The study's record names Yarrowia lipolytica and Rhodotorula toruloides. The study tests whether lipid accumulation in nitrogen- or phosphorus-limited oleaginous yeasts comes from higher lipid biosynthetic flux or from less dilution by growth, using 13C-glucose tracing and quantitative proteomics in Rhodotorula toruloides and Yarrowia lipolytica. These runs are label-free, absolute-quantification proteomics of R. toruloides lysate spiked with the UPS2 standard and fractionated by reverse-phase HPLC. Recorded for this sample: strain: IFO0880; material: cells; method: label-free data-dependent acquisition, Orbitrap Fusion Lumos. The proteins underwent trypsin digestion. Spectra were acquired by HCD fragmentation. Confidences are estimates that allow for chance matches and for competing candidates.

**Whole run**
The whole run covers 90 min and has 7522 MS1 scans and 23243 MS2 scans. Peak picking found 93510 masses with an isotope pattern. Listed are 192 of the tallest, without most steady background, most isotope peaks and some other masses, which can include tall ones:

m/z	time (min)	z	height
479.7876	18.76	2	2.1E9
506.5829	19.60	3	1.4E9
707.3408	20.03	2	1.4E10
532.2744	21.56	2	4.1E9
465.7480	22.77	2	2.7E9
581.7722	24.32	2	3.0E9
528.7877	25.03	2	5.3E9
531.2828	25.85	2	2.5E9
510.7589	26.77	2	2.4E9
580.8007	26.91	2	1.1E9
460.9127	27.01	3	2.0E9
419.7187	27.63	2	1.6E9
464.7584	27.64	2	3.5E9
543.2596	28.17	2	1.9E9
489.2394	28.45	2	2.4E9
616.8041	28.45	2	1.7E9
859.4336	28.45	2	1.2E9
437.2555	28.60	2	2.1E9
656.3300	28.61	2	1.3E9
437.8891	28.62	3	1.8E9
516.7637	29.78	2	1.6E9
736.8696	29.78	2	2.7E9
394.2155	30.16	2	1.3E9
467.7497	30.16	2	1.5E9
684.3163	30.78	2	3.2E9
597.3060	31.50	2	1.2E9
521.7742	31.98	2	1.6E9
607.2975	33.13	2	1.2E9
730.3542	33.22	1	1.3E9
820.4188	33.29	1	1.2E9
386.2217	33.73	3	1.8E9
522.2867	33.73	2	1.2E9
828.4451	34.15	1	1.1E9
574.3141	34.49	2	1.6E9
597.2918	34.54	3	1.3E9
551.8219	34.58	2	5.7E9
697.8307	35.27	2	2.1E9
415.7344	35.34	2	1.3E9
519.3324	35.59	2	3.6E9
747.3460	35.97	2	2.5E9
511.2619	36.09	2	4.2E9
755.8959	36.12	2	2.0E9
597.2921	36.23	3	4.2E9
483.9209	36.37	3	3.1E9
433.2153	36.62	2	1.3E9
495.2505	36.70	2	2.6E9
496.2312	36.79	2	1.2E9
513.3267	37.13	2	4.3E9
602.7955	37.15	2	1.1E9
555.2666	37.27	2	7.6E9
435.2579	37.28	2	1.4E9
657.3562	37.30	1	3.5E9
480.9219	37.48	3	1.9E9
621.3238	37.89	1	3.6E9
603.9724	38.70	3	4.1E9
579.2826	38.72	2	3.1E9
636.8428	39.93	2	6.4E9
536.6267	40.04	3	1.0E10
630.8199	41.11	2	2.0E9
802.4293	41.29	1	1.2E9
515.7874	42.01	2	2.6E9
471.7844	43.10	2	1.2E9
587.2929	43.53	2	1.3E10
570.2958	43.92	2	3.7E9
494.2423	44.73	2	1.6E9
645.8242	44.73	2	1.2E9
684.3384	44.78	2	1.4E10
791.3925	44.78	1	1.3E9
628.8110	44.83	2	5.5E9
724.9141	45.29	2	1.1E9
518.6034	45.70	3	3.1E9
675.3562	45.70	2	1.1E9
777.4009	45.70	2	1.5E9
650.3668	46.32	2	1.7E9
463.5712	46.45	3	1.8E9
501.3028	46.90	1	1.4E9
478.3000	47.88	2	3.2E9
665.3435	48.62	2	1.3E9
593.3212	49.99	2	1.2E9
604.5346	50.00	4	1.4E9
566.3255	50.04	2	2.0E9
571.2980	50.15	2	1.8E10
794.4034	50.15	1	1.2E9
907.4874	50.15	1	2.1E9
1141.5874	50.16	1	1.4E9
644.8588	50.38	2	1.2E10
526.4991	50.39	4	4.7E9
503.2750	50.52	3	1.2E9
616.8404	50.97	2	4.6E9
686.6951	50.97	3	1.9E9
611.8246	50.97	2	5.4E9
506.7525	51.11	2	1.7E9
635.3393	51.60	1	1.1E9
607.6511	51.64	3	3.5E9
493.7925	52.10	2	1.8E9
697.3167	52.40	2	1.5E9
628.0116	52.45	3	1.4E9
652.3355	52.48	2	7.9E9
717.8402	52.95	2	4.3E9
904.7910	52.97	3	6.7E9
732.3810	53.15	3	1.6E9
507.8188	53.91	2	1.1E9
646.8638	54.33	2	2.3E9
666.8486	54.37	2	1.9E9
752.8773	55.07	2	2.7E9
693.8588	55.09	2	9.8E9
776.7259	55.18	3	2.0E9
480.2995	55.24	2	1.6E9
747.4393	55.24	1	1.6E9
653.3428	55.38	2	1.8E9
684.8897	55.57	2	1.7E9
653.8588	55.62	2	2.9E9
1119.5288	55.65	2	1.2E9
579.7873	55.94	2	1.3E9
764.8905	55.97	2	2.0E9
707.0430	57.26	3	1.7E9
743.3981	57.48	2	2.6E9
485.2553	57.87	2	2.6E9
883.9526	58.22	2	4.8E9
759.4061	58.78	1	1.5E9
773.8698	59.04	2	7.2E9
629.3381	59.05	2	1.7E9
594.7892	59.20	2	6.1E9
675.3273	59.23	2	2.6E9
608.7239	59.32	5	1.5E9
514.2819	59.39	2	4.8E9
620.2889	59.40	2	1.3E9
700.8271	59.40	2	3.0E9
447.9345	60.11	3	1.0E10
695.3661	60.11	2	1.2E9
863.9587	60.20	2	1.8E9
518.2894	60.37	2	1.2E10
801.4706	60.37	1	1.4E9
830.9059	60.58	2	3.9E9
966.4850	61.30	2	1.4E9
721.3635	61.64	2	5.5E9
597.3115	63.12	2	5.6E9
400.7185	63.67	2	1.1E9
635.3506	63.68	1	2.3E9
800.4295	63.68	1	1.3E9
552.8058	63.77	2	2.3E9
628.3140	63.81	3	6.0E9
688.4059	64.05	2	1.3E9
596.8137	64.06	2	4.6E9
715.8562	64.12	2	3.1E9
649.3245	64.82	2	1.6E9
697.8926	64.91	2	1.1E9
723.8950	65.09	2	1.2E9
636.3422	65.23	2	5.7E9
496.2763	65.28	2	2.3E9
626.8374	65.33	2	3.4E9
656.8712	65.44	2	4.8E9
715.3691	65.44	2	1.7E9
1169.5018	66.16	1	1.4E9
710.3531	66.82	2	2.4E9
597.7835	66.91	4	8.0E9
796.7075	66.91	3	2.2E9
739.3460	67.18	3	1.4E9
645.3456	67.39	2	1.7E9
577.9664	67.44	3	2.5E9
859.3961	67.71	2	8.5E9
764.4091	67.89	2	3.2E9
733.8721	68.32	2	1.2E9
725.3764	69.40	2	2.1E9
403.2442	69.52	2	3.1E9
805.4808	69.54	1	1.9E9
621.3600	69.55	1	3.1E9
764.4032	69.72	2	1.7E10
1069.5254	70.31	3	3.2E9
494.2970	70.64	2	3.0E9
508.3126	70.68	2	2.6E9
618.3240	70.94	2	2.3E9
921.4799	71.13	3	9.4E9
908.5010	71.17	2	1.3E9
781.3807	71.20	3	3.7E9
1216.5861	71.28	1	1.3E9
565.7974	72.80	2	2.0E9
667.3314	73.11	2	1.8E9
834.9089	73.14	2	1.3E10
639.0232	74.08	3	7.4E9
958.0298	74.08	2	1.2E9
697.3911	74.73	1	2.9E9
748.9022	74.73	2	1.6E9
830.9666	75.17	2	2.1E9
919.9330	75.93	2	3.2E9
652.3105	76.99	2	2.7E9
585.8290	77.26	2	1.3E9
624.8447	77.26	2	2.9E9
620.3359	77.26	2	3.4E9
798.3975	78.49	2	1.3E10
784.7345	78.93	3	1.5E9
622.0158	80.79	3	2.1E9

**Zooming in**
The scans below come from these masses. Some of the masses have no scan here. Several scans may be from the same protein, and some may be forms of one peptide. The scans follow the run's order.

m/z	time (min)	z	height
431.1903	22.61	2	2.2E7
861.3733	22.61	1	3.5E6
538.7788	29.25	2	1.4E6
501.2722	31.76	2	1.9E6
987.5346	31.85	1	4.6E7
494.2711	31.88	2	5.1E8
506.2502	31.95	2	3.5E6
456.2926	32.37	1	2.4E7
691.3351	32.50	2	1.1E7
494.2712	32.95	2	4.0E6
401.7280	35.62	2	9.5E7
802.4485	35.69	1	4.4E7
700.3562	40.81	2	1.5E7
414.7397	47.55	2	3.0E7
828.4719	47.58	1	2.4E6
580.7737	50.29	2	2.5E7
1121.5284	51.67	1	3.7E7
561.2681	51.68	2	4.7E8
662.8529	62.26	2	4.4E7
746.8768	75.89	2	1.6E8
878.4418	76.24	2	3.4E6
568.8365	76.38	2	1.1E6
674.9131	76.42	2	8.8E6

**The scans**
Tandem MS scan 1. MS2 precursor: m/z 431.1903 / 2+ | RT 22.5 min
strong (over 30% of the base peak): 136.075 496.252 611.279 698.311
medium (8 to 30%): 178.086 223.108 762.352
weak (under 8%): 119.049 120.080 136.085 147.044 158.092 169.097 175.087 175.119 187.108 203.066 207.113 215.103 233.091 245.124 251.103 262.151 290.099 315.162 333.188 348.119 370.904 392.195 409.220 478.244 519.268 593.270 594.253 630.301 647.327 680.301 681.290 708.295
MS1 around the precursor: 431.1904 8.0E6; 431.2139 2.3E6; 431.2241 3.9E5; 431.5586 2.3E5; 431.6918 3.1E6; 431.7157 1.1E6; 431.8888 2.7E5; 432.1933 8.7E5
Candidate sequences:
- YSDSFSR: 99%
Ions assigned: imm. Y (136.075) | y6 (698.311) | y5 (611.279) | y4 (496.252) | a2 (223.108) | y6-H2O (680.301) | b2 (251.103) | y3 (409.220) | y1 (175.119) | y2 (262.151) | y2-NH3 (245.124) | y5-H2O (593.270) | imm. F (120.080) | b3-H2O (348.119) | y1-NH3 (158.092) | internal-SD (203.066) | internal-SDS (290.099) | y3-NH3 (392.195) | y5-NH3 (594.253) | y4-H2O (478.244) | b2-H2O (233.091) | y6-NH3 (681.290)
Likely interfering peptide: VDQWGTR, 2+, precursor 431.21. Ions: b2 (215.103) | y3 (333.188) | y4 (519.268) | y5 (647.327) | y6 (762.352)

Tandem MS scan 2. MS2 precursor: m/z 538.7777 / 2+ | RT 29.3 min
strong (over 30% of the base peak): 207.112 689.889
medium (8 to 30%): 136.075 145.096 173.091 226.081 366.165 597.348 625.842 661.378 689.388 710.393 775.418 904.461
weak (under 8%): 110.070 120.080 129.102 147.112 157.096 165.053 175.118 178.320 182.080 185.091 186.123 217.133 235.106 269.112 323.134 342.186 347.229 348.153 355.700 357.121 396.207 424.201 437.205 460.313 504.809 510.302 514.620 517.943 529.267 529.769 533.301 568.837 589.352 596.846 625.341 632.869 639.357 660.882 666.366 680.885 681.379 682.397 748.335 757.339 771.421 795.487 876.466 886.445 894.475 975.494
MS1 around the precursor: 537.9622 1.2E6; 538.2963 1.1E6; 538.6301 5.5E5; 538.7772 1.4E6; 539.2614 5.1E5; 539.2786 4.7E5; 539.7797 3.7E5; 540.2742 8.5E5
Candidate sequences: no reliable match

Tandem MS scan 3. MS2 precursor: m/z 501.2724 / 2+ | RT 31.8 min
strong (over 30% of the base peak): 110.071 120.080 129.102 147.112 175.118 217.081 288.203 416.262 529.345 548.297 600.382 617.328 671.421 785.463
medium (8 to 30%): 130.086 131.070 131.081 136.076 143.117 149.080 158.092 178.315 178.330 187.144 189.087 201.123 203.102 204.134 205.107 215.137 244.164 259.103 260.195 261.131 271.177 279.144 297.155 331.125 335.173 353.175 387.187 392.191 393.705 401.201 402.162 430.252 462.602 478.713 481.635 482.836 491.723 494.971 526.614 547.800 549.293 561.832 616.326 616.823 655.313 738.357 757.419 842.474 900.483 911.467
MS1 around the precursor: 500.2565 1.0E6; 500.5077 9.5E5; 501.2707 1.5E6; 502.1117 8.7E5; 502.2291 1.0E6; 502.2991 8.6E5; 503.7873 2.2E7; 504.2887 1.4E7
Candidate sequences:
- TDNAALLQR: 98%
Ions assigned: y5 (600.382) | y4 (529.345) | y1 (175.118) | y7 (785.463) | y6 (671.421) | y3 (416.262) | b2 (217.081) | a2 (189.087) | y8 (900.483) | b3 (331.125) | b4 (402.162) | y1-NH3 (158.092)

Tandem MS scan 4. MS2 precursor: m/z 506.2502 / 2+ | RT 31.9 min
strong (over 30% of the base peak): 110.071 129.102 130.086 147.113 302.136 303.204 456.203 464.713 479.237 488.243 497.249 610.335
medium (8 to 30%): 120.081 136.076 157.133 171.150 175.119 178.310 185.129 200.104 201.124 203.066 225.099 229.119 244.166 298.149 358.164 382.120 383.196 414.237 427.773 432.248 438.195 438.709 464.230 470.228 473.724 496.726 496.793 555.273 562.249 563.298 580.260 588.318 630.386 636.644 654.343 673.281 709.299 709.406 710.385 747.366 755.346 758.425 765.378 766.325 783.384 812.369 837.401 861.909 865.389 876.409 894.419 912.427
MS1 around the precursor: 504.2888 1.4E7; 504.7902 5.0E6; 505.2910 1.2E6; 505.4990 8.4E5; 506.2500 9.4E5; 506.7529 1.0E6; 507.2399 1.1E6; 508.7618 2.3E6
Candidate sequences:
- VEEVVEGVK with an aluminium ion in place of three protons (+23.958 Da) (unlocalised): 90%
Ions assigned: y1 (147.113) | y3 (303.204) | prec-H2O^2 (497.249) | y1-H2O (129.102) | y1-NH3 (130.086) | y4-H2O (414.237) | b7 (766.325) | b2 (229.119) | b5 (580.260) | y7-H2O (765.378) | y4 (432.248) | a2 (201.124) | y7 (783.384) | b3 (382.120) | a8 (837.401) | b8 (865.389) | b6 (709.299) | y8 (912.427) | y6 (630.386) | b5-H2O (562.249) | y8-H2O (894.419)

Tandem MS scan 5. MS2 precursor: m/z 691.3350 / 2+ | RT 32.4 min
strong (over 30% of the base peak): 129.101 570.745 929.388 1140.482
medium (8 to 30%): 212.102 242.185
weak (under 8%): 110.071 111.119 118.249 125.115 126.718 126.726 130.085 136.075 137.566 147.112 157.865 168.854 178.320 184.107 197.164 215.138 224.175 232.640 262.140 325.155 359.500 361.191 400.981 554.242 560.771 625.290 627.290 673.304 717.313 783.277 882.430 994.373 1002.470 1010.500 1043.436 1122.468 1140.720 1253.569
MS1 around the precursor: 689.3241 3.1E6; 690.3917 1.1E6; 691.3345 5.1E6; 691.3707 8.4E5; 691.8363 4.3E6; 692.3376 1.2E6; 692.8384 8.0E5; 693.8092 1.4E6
Candidate sequences:
- KIPNPDYYEDK: 99%
Ions assigned: y9 (1140.482) | y1-H2O (129.101) | y9^2 (570.745) | y7 (929.388) | internal-PN (212.102) | b2 (242.185) | y8 (1043.436) | y5 (717.313) | y10^2 (627.290) | y2 (262.140) | imm. Y (136.075) | y10 (1253.569) | b9^2 (560.771) | y9-H2O (1122.468) | y1 (147.112) | y4 (554.242) | internal-PN-CO (184.107) | b2-H2O (224.175) | internal-PDYYED (783.277) | y1-NH3 (130.085)

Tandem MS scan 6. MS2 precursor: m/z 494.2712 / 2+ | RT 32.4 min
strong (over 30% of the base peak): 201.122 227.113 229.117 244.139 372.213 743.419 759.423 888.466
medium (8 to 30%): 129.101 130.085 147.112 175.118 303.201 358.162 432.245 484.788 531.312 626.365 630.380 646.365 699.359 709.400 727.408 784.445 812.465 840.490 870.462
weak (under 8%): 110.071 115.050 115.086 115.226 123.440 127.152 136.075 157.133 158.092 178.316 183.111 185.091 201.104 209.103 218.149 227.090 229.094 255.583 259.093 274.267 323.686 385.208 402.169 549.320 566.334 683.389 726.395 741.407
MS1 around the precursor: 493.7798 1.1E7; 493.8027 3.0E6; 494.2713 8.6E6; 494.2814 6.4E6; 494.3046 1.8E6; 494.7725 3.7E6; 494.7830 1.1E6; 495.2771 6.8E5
Relative to scan 4, this peptide measures about 23.96 Da lighter. Shared peaks include scan 4's b2, y1, y3, y4 and y6. Shifted by that mass: that scan's b3 to 358.162, y7 to 759.423, y8 to 888.466.
Candidate sequences:
- VEEVVEGVK: 99%
Ions assigned: y7 (759.423) | a2 (201.122) | b2 (229.117) | y8 (888.466) | y6 (630.380) | y1 (147.112) | y5 (531.312) | y4 (432.245) | y3 (303.201) | y1-H2O (129.101) | b3 (358.162) | y8-H2O (870.462) | y1-NH3 (130.085) | y7-H2O (741.407) | internal-VVEG (385.208) | internal-EE (259.093)

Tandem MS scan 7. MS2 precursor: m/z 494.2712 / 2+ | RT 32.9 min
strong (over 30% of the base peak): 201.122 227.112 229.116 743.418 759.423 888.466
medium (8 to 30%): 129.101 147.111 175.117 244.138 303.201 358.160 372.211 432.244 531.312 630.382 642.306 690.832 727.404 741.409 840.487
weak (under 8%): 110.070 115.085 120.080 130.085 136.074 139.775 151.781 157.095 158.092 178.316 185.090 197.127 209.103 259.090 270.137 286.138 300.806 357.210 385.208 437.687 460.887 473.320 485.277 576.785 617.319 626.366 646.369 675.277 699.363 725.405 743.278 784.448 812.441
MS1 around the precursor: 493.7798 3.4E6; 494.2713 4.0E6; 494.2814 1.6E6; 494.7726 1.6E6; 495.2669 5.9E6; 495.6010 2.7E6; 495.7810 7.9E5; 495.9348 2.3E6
The same precursor as scan 6. The peaks in common include that scan's b3, y1, y3, y4, y5, y6, y7 and y8.
Candidate sequences:
- VEEVVEGVK: 99%
Ions assigned: y7 (759.423) | a2 (201.122) | y8 (888.466) | b2 (229.116) | y6 (630.382) | y5 (531.312) | y4 (432.244) | y1-H2O (129.101) | y1 (147.111) | b3 (358.160) | y3 (303.201) | y7-H2O (741.409) | y1-NH3 (130.085) | internal-EE (259.090) | internal-VVEG (385.208) | internal-GV (157.095) | internal-VEG (286.138)

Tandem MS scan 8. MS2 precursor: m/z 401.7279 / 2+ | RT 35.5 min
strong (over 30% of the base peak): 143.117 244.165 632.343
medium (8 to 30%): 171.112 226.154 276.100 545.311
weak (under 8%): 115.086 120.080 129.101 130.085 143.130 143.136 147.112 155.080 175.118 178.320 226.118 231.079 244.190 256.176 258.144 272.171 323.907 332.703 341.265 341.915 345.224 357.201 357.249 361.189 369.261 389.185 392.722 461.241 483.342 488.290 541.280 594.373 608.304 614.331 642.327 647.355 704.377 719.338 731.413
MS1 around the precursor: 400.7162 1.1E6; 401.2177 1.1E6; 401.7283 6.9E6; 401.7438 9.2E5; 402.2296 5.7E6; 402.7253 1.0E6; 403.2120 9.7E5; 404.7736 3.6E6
Candidate sequences:
- AVSGMLPK: 99%
Ions assigned: y6 (632.343) | a2 (143.117) | y2 (244.165) | b2 (171.112) | internal-SGM (276.100) | y2-H2O (226.154) | y5 (545.311) | y3 (357.249) | y1 (147.112) | y1-H2O (129.101) | y7 (731.413) | internal-SGML (389.185) | y4 (488.290) | prec-H2O^2 (392.722) | y1-NH3 (130.085) | b3 (258.144) | y7-H2O^2 (357.201) | y6-H2O (614.331) | b6-H2O (541.280)

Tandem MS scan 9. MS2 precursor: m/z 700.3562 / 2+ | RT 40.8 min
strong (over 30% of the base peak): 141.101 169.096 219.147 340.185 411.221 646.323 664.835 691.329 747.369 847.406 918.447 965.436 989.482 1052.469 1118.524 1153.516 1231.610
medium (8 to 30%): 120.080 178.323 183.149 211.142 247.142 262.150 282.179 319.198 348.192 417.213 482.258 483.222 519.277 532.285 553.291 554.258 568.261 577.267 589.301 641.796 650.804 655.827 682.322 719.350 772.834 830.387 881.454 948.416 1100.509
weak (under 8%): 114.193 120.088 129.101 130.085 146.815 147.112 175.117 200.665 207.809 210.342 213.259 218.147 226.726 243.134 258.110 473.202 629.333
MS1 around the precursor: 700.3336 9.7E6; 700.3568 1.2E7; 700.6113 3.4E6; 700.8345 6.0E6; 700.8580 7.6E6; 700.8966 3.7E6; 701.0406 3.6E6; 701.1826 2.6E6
Candidate sequences:
- APLEAAQEAAETAK: 99%
Ions assigned: y11 (1118.524) | y10 (989.482) | y9 (918.447) | y12 (1231.610) | y13^2 (664.835) | b4 (411.221) | y8 (847.406) | b2 (169.096) | a2 (141.101) | internal-PLE (340.185) | y7 (719.350) | b5 (482.258) | b3 (282.179) | internal-PL-CO (183.149) | y8-NH3 (830.387) | y3 (319.198) | y5 (519.277) | internal-PL (211.142) | y13-H2O^2 (655.827) | y11-H2O (1100.509) | b6 (553.291) | y2 (218.147) | y1 (147.112) | internal-LE (243.134) | y1-H2O (129.101) | y1-NH3 (130.085)

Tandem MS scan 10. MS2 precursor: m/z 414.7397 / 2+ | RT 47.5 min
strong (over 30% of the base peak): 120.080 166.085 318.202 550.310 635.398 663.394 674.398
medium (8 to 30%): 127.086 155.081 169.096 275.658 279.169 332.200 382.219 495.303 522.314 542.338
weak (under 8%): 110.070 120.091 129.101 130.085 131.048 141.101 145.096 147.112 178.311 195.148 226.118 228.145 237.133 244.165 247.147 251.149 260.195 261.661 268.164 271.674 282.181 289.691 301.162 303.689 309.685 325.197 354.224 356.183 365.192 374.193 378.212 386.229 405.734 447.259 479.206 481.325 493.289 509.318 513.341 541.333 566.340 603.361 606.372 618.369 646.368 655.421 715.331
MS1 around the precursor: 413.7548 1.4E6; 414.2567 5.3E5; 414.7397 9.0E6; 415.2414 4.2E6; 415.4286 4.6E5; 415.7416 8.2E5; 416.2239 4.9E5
Candidate sequences:
- GPARPALF: 99%
Ions assigned: b7 (663.394) | y1 (166.085) | a7 (635.398) | imm. F (120.080) | b6 (550.310) | y6 (674.398) | b7^2 (332.200) | b4 (382.219) | a2 (127.086) | a6 (522.314) | b6^2 (275.658) | internal-PA (169.096) | y2 (279.169) | b2 (155.081) | y5 (603.361) | y7^2 (386.229) | internal-PA-CO (141.101) | internal-PAL (282.181) | internal-PARPAL (606.372) | y4 (447.259) | b4-NH3 (365.192) | internal-PARPA (493.289) | internal-PAR (325.197) | a4 (354.224) | b3 (226.118) | b7-NH3 (646.368) | prec-H2O^2 (405.734) | internal-AR (228.145)

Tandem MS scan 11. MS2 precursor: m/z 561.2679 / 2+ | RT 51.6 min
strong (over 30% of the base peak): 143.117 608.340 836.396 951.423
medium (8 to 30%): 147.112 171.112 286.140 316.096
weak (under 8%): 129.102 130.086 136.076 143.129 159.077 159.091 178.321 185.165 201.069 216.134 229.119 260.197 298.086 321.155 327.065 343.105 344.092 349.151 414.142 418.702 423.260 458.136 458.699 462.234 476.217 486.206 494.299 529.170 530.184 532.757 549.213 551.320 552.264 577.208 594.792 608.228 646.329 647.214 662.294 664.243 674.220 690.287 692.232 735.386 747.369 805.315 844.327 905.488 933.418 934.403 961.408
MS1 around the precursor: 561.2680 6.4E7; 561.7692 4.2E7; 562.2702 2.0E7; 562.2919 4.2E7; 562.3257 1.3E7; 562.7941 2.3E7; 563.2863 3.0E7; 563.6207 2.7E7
Candidate sequences:
- GLDC[Nethylmaleimide]GGAYIK: 99%
Ions assigned: y8 (951.423) | a2 (143.117) | y7 (836.396) | y6 (608.340) | b2 (171.112) | b3 (286.140) | internal-DC[Nethylmaleimide]-CO (316.096) | y1 (147.112) | y8^2 (476.217) | y5 (551.320) | y7^2 (418.702) | y2 (260.197) | y8-H2O (933.418) | y3 (423.260) | prec-H2O^2 (552.264) | y1-NH3 (130.086) | y4 (494.299) | internal-DC[Nethylmaleimide] (344.092) | internal-LD (229.119) | internal-GGAY (349.151) | y1-H2O (129.102) | y9^2 (532.757) | internal-C[Nethylmaleimide]GGA (414.142) | b8-H2O (844.327) | y8-NH3 (934.403) | internal-C[Nethylmaleimide]GG (343.105) | imm. Y (136.076) | internal-DC[Nethylmaleimide]GG (458.136)

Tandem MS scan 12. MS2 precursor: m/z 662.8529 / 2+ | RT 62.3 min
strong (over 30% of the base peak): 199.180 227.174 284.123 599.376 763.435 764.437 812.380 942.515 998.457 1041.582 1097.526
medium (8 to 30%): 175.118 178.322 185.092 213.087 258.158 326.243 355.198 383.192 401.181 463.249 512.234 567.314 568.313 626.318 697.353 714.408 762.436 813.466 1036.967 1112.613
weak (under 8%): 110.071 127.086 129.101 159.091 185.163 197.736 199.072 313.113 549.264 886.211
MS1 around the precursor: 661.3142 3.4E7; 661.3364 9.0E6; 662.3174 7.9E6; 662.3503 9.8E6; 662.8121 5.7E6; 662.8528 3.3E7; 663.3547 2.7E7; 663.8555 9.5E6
Candidate sequences:
- DPAVEVDPELIK: 99%
Ions assigned: y8 (942.515) | b3 (284.123) | y5 (599.376) | y9 (1041.582) | y7 (813.466) | b4 (383.192) | y10 (1112.613) | b2 (213.087) | y6 (714.408) | b5 (512.234) | y8-NH3^2 (463.249) | a2 (185.092) | a4 (355.198) | y1-H2O (129.101)
Likely interfering peptide: LIVWDAYTTNK, 2+, precursor 662.35. Ions: b2 (227.174) | b3 (326.243) | y5 (626.318) | y6 (697.353) | y7 (812.380) | y8 (998.457) | y9 (1097.526)

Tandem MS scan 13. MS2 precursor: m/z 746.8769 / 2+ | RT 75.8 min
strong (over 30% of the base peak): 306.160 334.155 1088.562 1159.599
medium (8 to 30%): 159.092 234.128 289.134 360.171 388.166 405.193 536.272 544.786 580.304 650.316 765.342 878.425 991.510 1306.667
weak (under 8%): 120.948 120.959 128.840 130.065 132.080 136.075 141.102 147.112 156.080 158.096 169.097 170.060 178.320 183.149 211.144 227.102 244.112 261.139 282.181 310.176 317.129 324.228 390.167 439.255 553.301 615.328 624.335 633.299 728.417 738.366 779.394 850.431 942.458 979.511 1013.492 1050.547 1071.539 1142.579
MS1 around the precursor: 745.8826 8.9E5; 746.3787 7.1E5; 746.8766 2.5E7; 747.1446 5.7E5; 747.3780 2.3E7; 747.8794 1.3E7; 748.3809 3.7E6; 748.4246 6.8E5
Candidate sequences:
- WFAPLIDNPEYK: 99%
Ions assigned: y9 (1088.562) | y10 (1159.599) | a2 (306.160) | b2 (334.155) | y9^2 (544.786) | b3 (405.193) | y7 (878.425) | y10^2 (580.304) | y6 (765.342) | y4 (536.272) | imm. W (159.092) | y5 (650.316) | y8 (991.510) | y11 (1306.667) | y2 (310.176) | prec-NH3^2 (738.366) | internal-PL-CO (183.149) | internal-PL (211.144) | internal-APL (282.181) | internal-AP (169.097) | internal-PLIDN (553.301) | y9-NH3 (1071.539) | internal-AP-CO (141.102) | internal-PLID (439.255) | y1 (147.112) | internal-PLI (324.228) | internal-PE (227.102) | b5 (615.328) | imm. Y (136.075) | internal-PEY (390.167) | y10-NH3 (1142.579) | b6 (728.417)

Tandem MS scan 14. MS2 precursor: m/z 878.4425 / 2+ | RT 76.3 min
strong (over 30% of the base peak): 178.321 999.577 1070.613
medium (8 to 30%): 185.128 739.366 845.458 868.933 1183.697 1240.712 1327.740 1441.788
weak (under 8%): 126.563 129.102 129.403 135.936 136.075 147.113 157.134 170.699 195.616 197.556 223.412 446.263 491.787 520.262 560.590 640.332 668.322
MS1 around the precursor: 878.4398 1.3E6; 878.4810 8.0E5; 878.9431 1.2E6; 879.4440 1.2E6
Candidate sequences: none found

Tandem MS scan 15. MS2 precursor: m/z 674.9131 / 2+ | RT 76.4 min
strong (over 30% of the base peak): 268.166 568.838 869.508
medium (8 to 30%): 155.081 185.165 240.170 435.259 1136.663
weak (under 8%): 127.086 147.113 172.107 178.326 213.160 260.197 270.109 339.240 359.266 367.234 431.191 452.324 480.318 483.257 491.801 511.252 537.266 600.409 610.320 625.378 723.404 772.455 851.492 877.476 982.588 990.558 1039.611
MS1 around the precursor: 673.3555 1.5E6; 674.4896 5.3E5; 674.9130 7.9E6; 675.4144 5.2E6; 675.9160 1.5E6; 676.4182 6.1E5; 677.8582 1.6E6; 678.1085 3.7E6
Candidate sequences:
- VLPGIPGDAGLVLK: 99%
Ions assigned: y9 (869.508) | y12^2 (568.838) | internal-LPG (268.166) | internal-PG (155.081) | y12 (1136.663) | a2 (185.165) | y9^2 (435.259) | b5 (480.318) | b4 (367.234) | b2 (213.160) | y11 (1039.611) | y6 (600.409) | a5 (452.324) | y8 (772.455) | y10^2 (491.801) | internal-PGDAGL (511.252) | y13^2 (625.378) | y10 (982.588) | y1 (147.113) | internal-PGD (270.109) | b11 (990.558) | internal-PG-CO (127.086) | y9-H2O (851.492) | y2 (260.197) | b10 (877.476) | y3 (359.266) | a4 (339.240) | internal-PGIPGD (537.266)

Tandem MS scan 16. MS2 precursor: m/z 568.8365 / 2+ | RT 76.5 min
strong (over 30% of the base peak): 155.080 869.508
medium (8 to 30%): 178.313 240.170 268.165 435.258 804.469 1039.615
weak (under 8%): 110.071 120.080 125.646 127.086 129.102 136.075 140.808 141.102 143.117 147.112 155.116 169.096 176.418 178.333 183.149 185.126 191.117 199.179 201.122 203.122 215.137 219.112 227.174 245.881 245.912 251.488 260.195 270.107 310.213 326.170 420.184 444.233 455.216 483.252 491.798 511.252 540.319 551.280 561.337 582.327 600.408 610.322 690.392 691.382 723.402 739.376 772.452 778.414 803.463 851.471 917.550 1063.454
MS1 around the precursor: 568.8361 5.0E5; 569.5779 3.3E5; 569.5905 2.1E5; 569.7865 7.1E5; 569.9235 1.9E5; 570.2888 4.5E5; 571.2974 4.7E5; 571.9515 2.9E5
Relative to scan 15, this peptide measures about 212.15 Da lighter. Shared peaks include scan 15's y1, y2, y6, y8, y9, y9^2, y10^2 and y11. Moved by the same mass: scan 15's b4 to 155.080 (b2 here), b5 to 268.165 (b3 here), b11 to 778.414 (b9 here).
Candidate sequences:
- PGIPGDAGLVLK: 99%
Ions assigned: y9 (869.508) | b2 (155.080) | b3 (268.165) | y9^2 (435.258) | a3 (240.170) | y11 (1039.615) | internal-PGDAGL (511.252) | y6 (600.408) | y8 (772.452) | y2 (260.195) | y1-H2O (129.102) | a2 (127.086) | internal-PGD (270.107) | y1 (147.112) | y10^2 (491.798) | b9 (778.414)

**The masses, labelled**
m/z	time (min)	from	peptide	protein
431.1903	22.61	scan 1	YSDSFSR	Translin (A0A2S9ZYE0)
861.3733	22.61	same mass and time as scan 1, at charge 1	YSDSFSR	Translin (A0A2S9ZYE0)
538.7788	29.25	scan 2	unassigned	-
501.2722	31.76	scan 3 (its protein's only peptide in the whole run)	TDNAALLQR	Autophagy-related protein 16 domain protein (A0A511KJT0) (rests on one peptide)
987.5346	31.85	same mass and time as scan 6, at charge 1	VEEVVEGVK	Calnexin (A0A0K3CBU3)
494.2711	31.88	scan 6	VEEVVEGVK	Calnexin (A0A0K3CBU3)
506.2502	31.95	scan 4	VEEVVEGVK with an aluminium ion in place of three protons (+23.958 Da) (unlocalised)	Calnexin (A0A0K3CBU3)
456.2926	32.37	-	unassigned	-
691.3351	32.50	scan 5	KIPNPDYYEDK	Calnexin (A0A0K3CBU3)
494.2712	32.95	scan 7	VEEVVEGVK	Calnexin (A0A0K3CBU3)
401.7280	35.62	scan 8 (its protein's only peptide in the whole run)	AVSGMLPK	50S ribosomal protein L13 (A0A0K3CR35) (rests on one peptide)
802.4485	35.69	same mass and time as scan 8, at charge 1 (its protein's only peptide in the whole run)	AVSGMLPK	50S ribosomal protein L13 (A0A0K3CR35) (rests on one peptide)
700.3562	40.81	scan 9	APLEAAQEAAETAK	Calnexin (A0A0K3CBU3)
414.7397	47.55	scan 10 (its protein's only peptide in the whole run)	GPARPALF	Uncharacterized protein (A0A0K3CPU1) (rests on one peptide)
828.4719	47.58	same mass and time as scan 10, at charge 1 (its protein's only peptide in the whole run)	GPARPALF	Uncharacterized protein (A0A0K3CPU1) (rests on one peptide)
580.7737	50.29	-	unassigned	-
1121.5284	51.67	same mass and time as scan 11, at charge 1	GLDC[Nethylmaleimide]GGAYIK	Calnexin (A0A0K3CBU3)
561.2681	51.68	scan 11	GLDC[Nethylmaleimide]GGAYIK	Calnexin (A0A0K3CBU3)
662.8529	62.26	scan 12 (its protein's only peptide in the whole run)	DPAVEVDPELIK	BY PROTMAP: gi|472587983|gb|EMS25479.1| protein tyrosine phosphatase [Rhodosporidium toruloides NP11] gi|647401514|emb|CDR47804.1| RHTO0S15e02190g1_1 [Rhodosporidium toruloides] (A0A0K3CHT2) (rests on one peptide)
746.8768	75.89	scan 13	WFAPLIDNPEYK	Calnexin (A0A0K3CBU3)
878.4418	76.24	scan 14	unassigned	-
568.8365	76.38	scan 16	PGIPGDAGLVLK	Calnexin (A0A0K3CBU3)
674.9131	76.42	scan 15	VLPGIPGDAGLVLK	Calnexin (A0A0K3CBU3)

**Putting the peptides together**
- Scans 4, 5, 6, 7, 9, 11, 13, 15 and 16: 7 peptides of Calnexin (FGENESH: predicted gene_1.472, A0A0K3CBU3). These scans cover residues 74-87, 121-130, 344-355, 362-372, 420-433 and 555-563 of its 582 residues.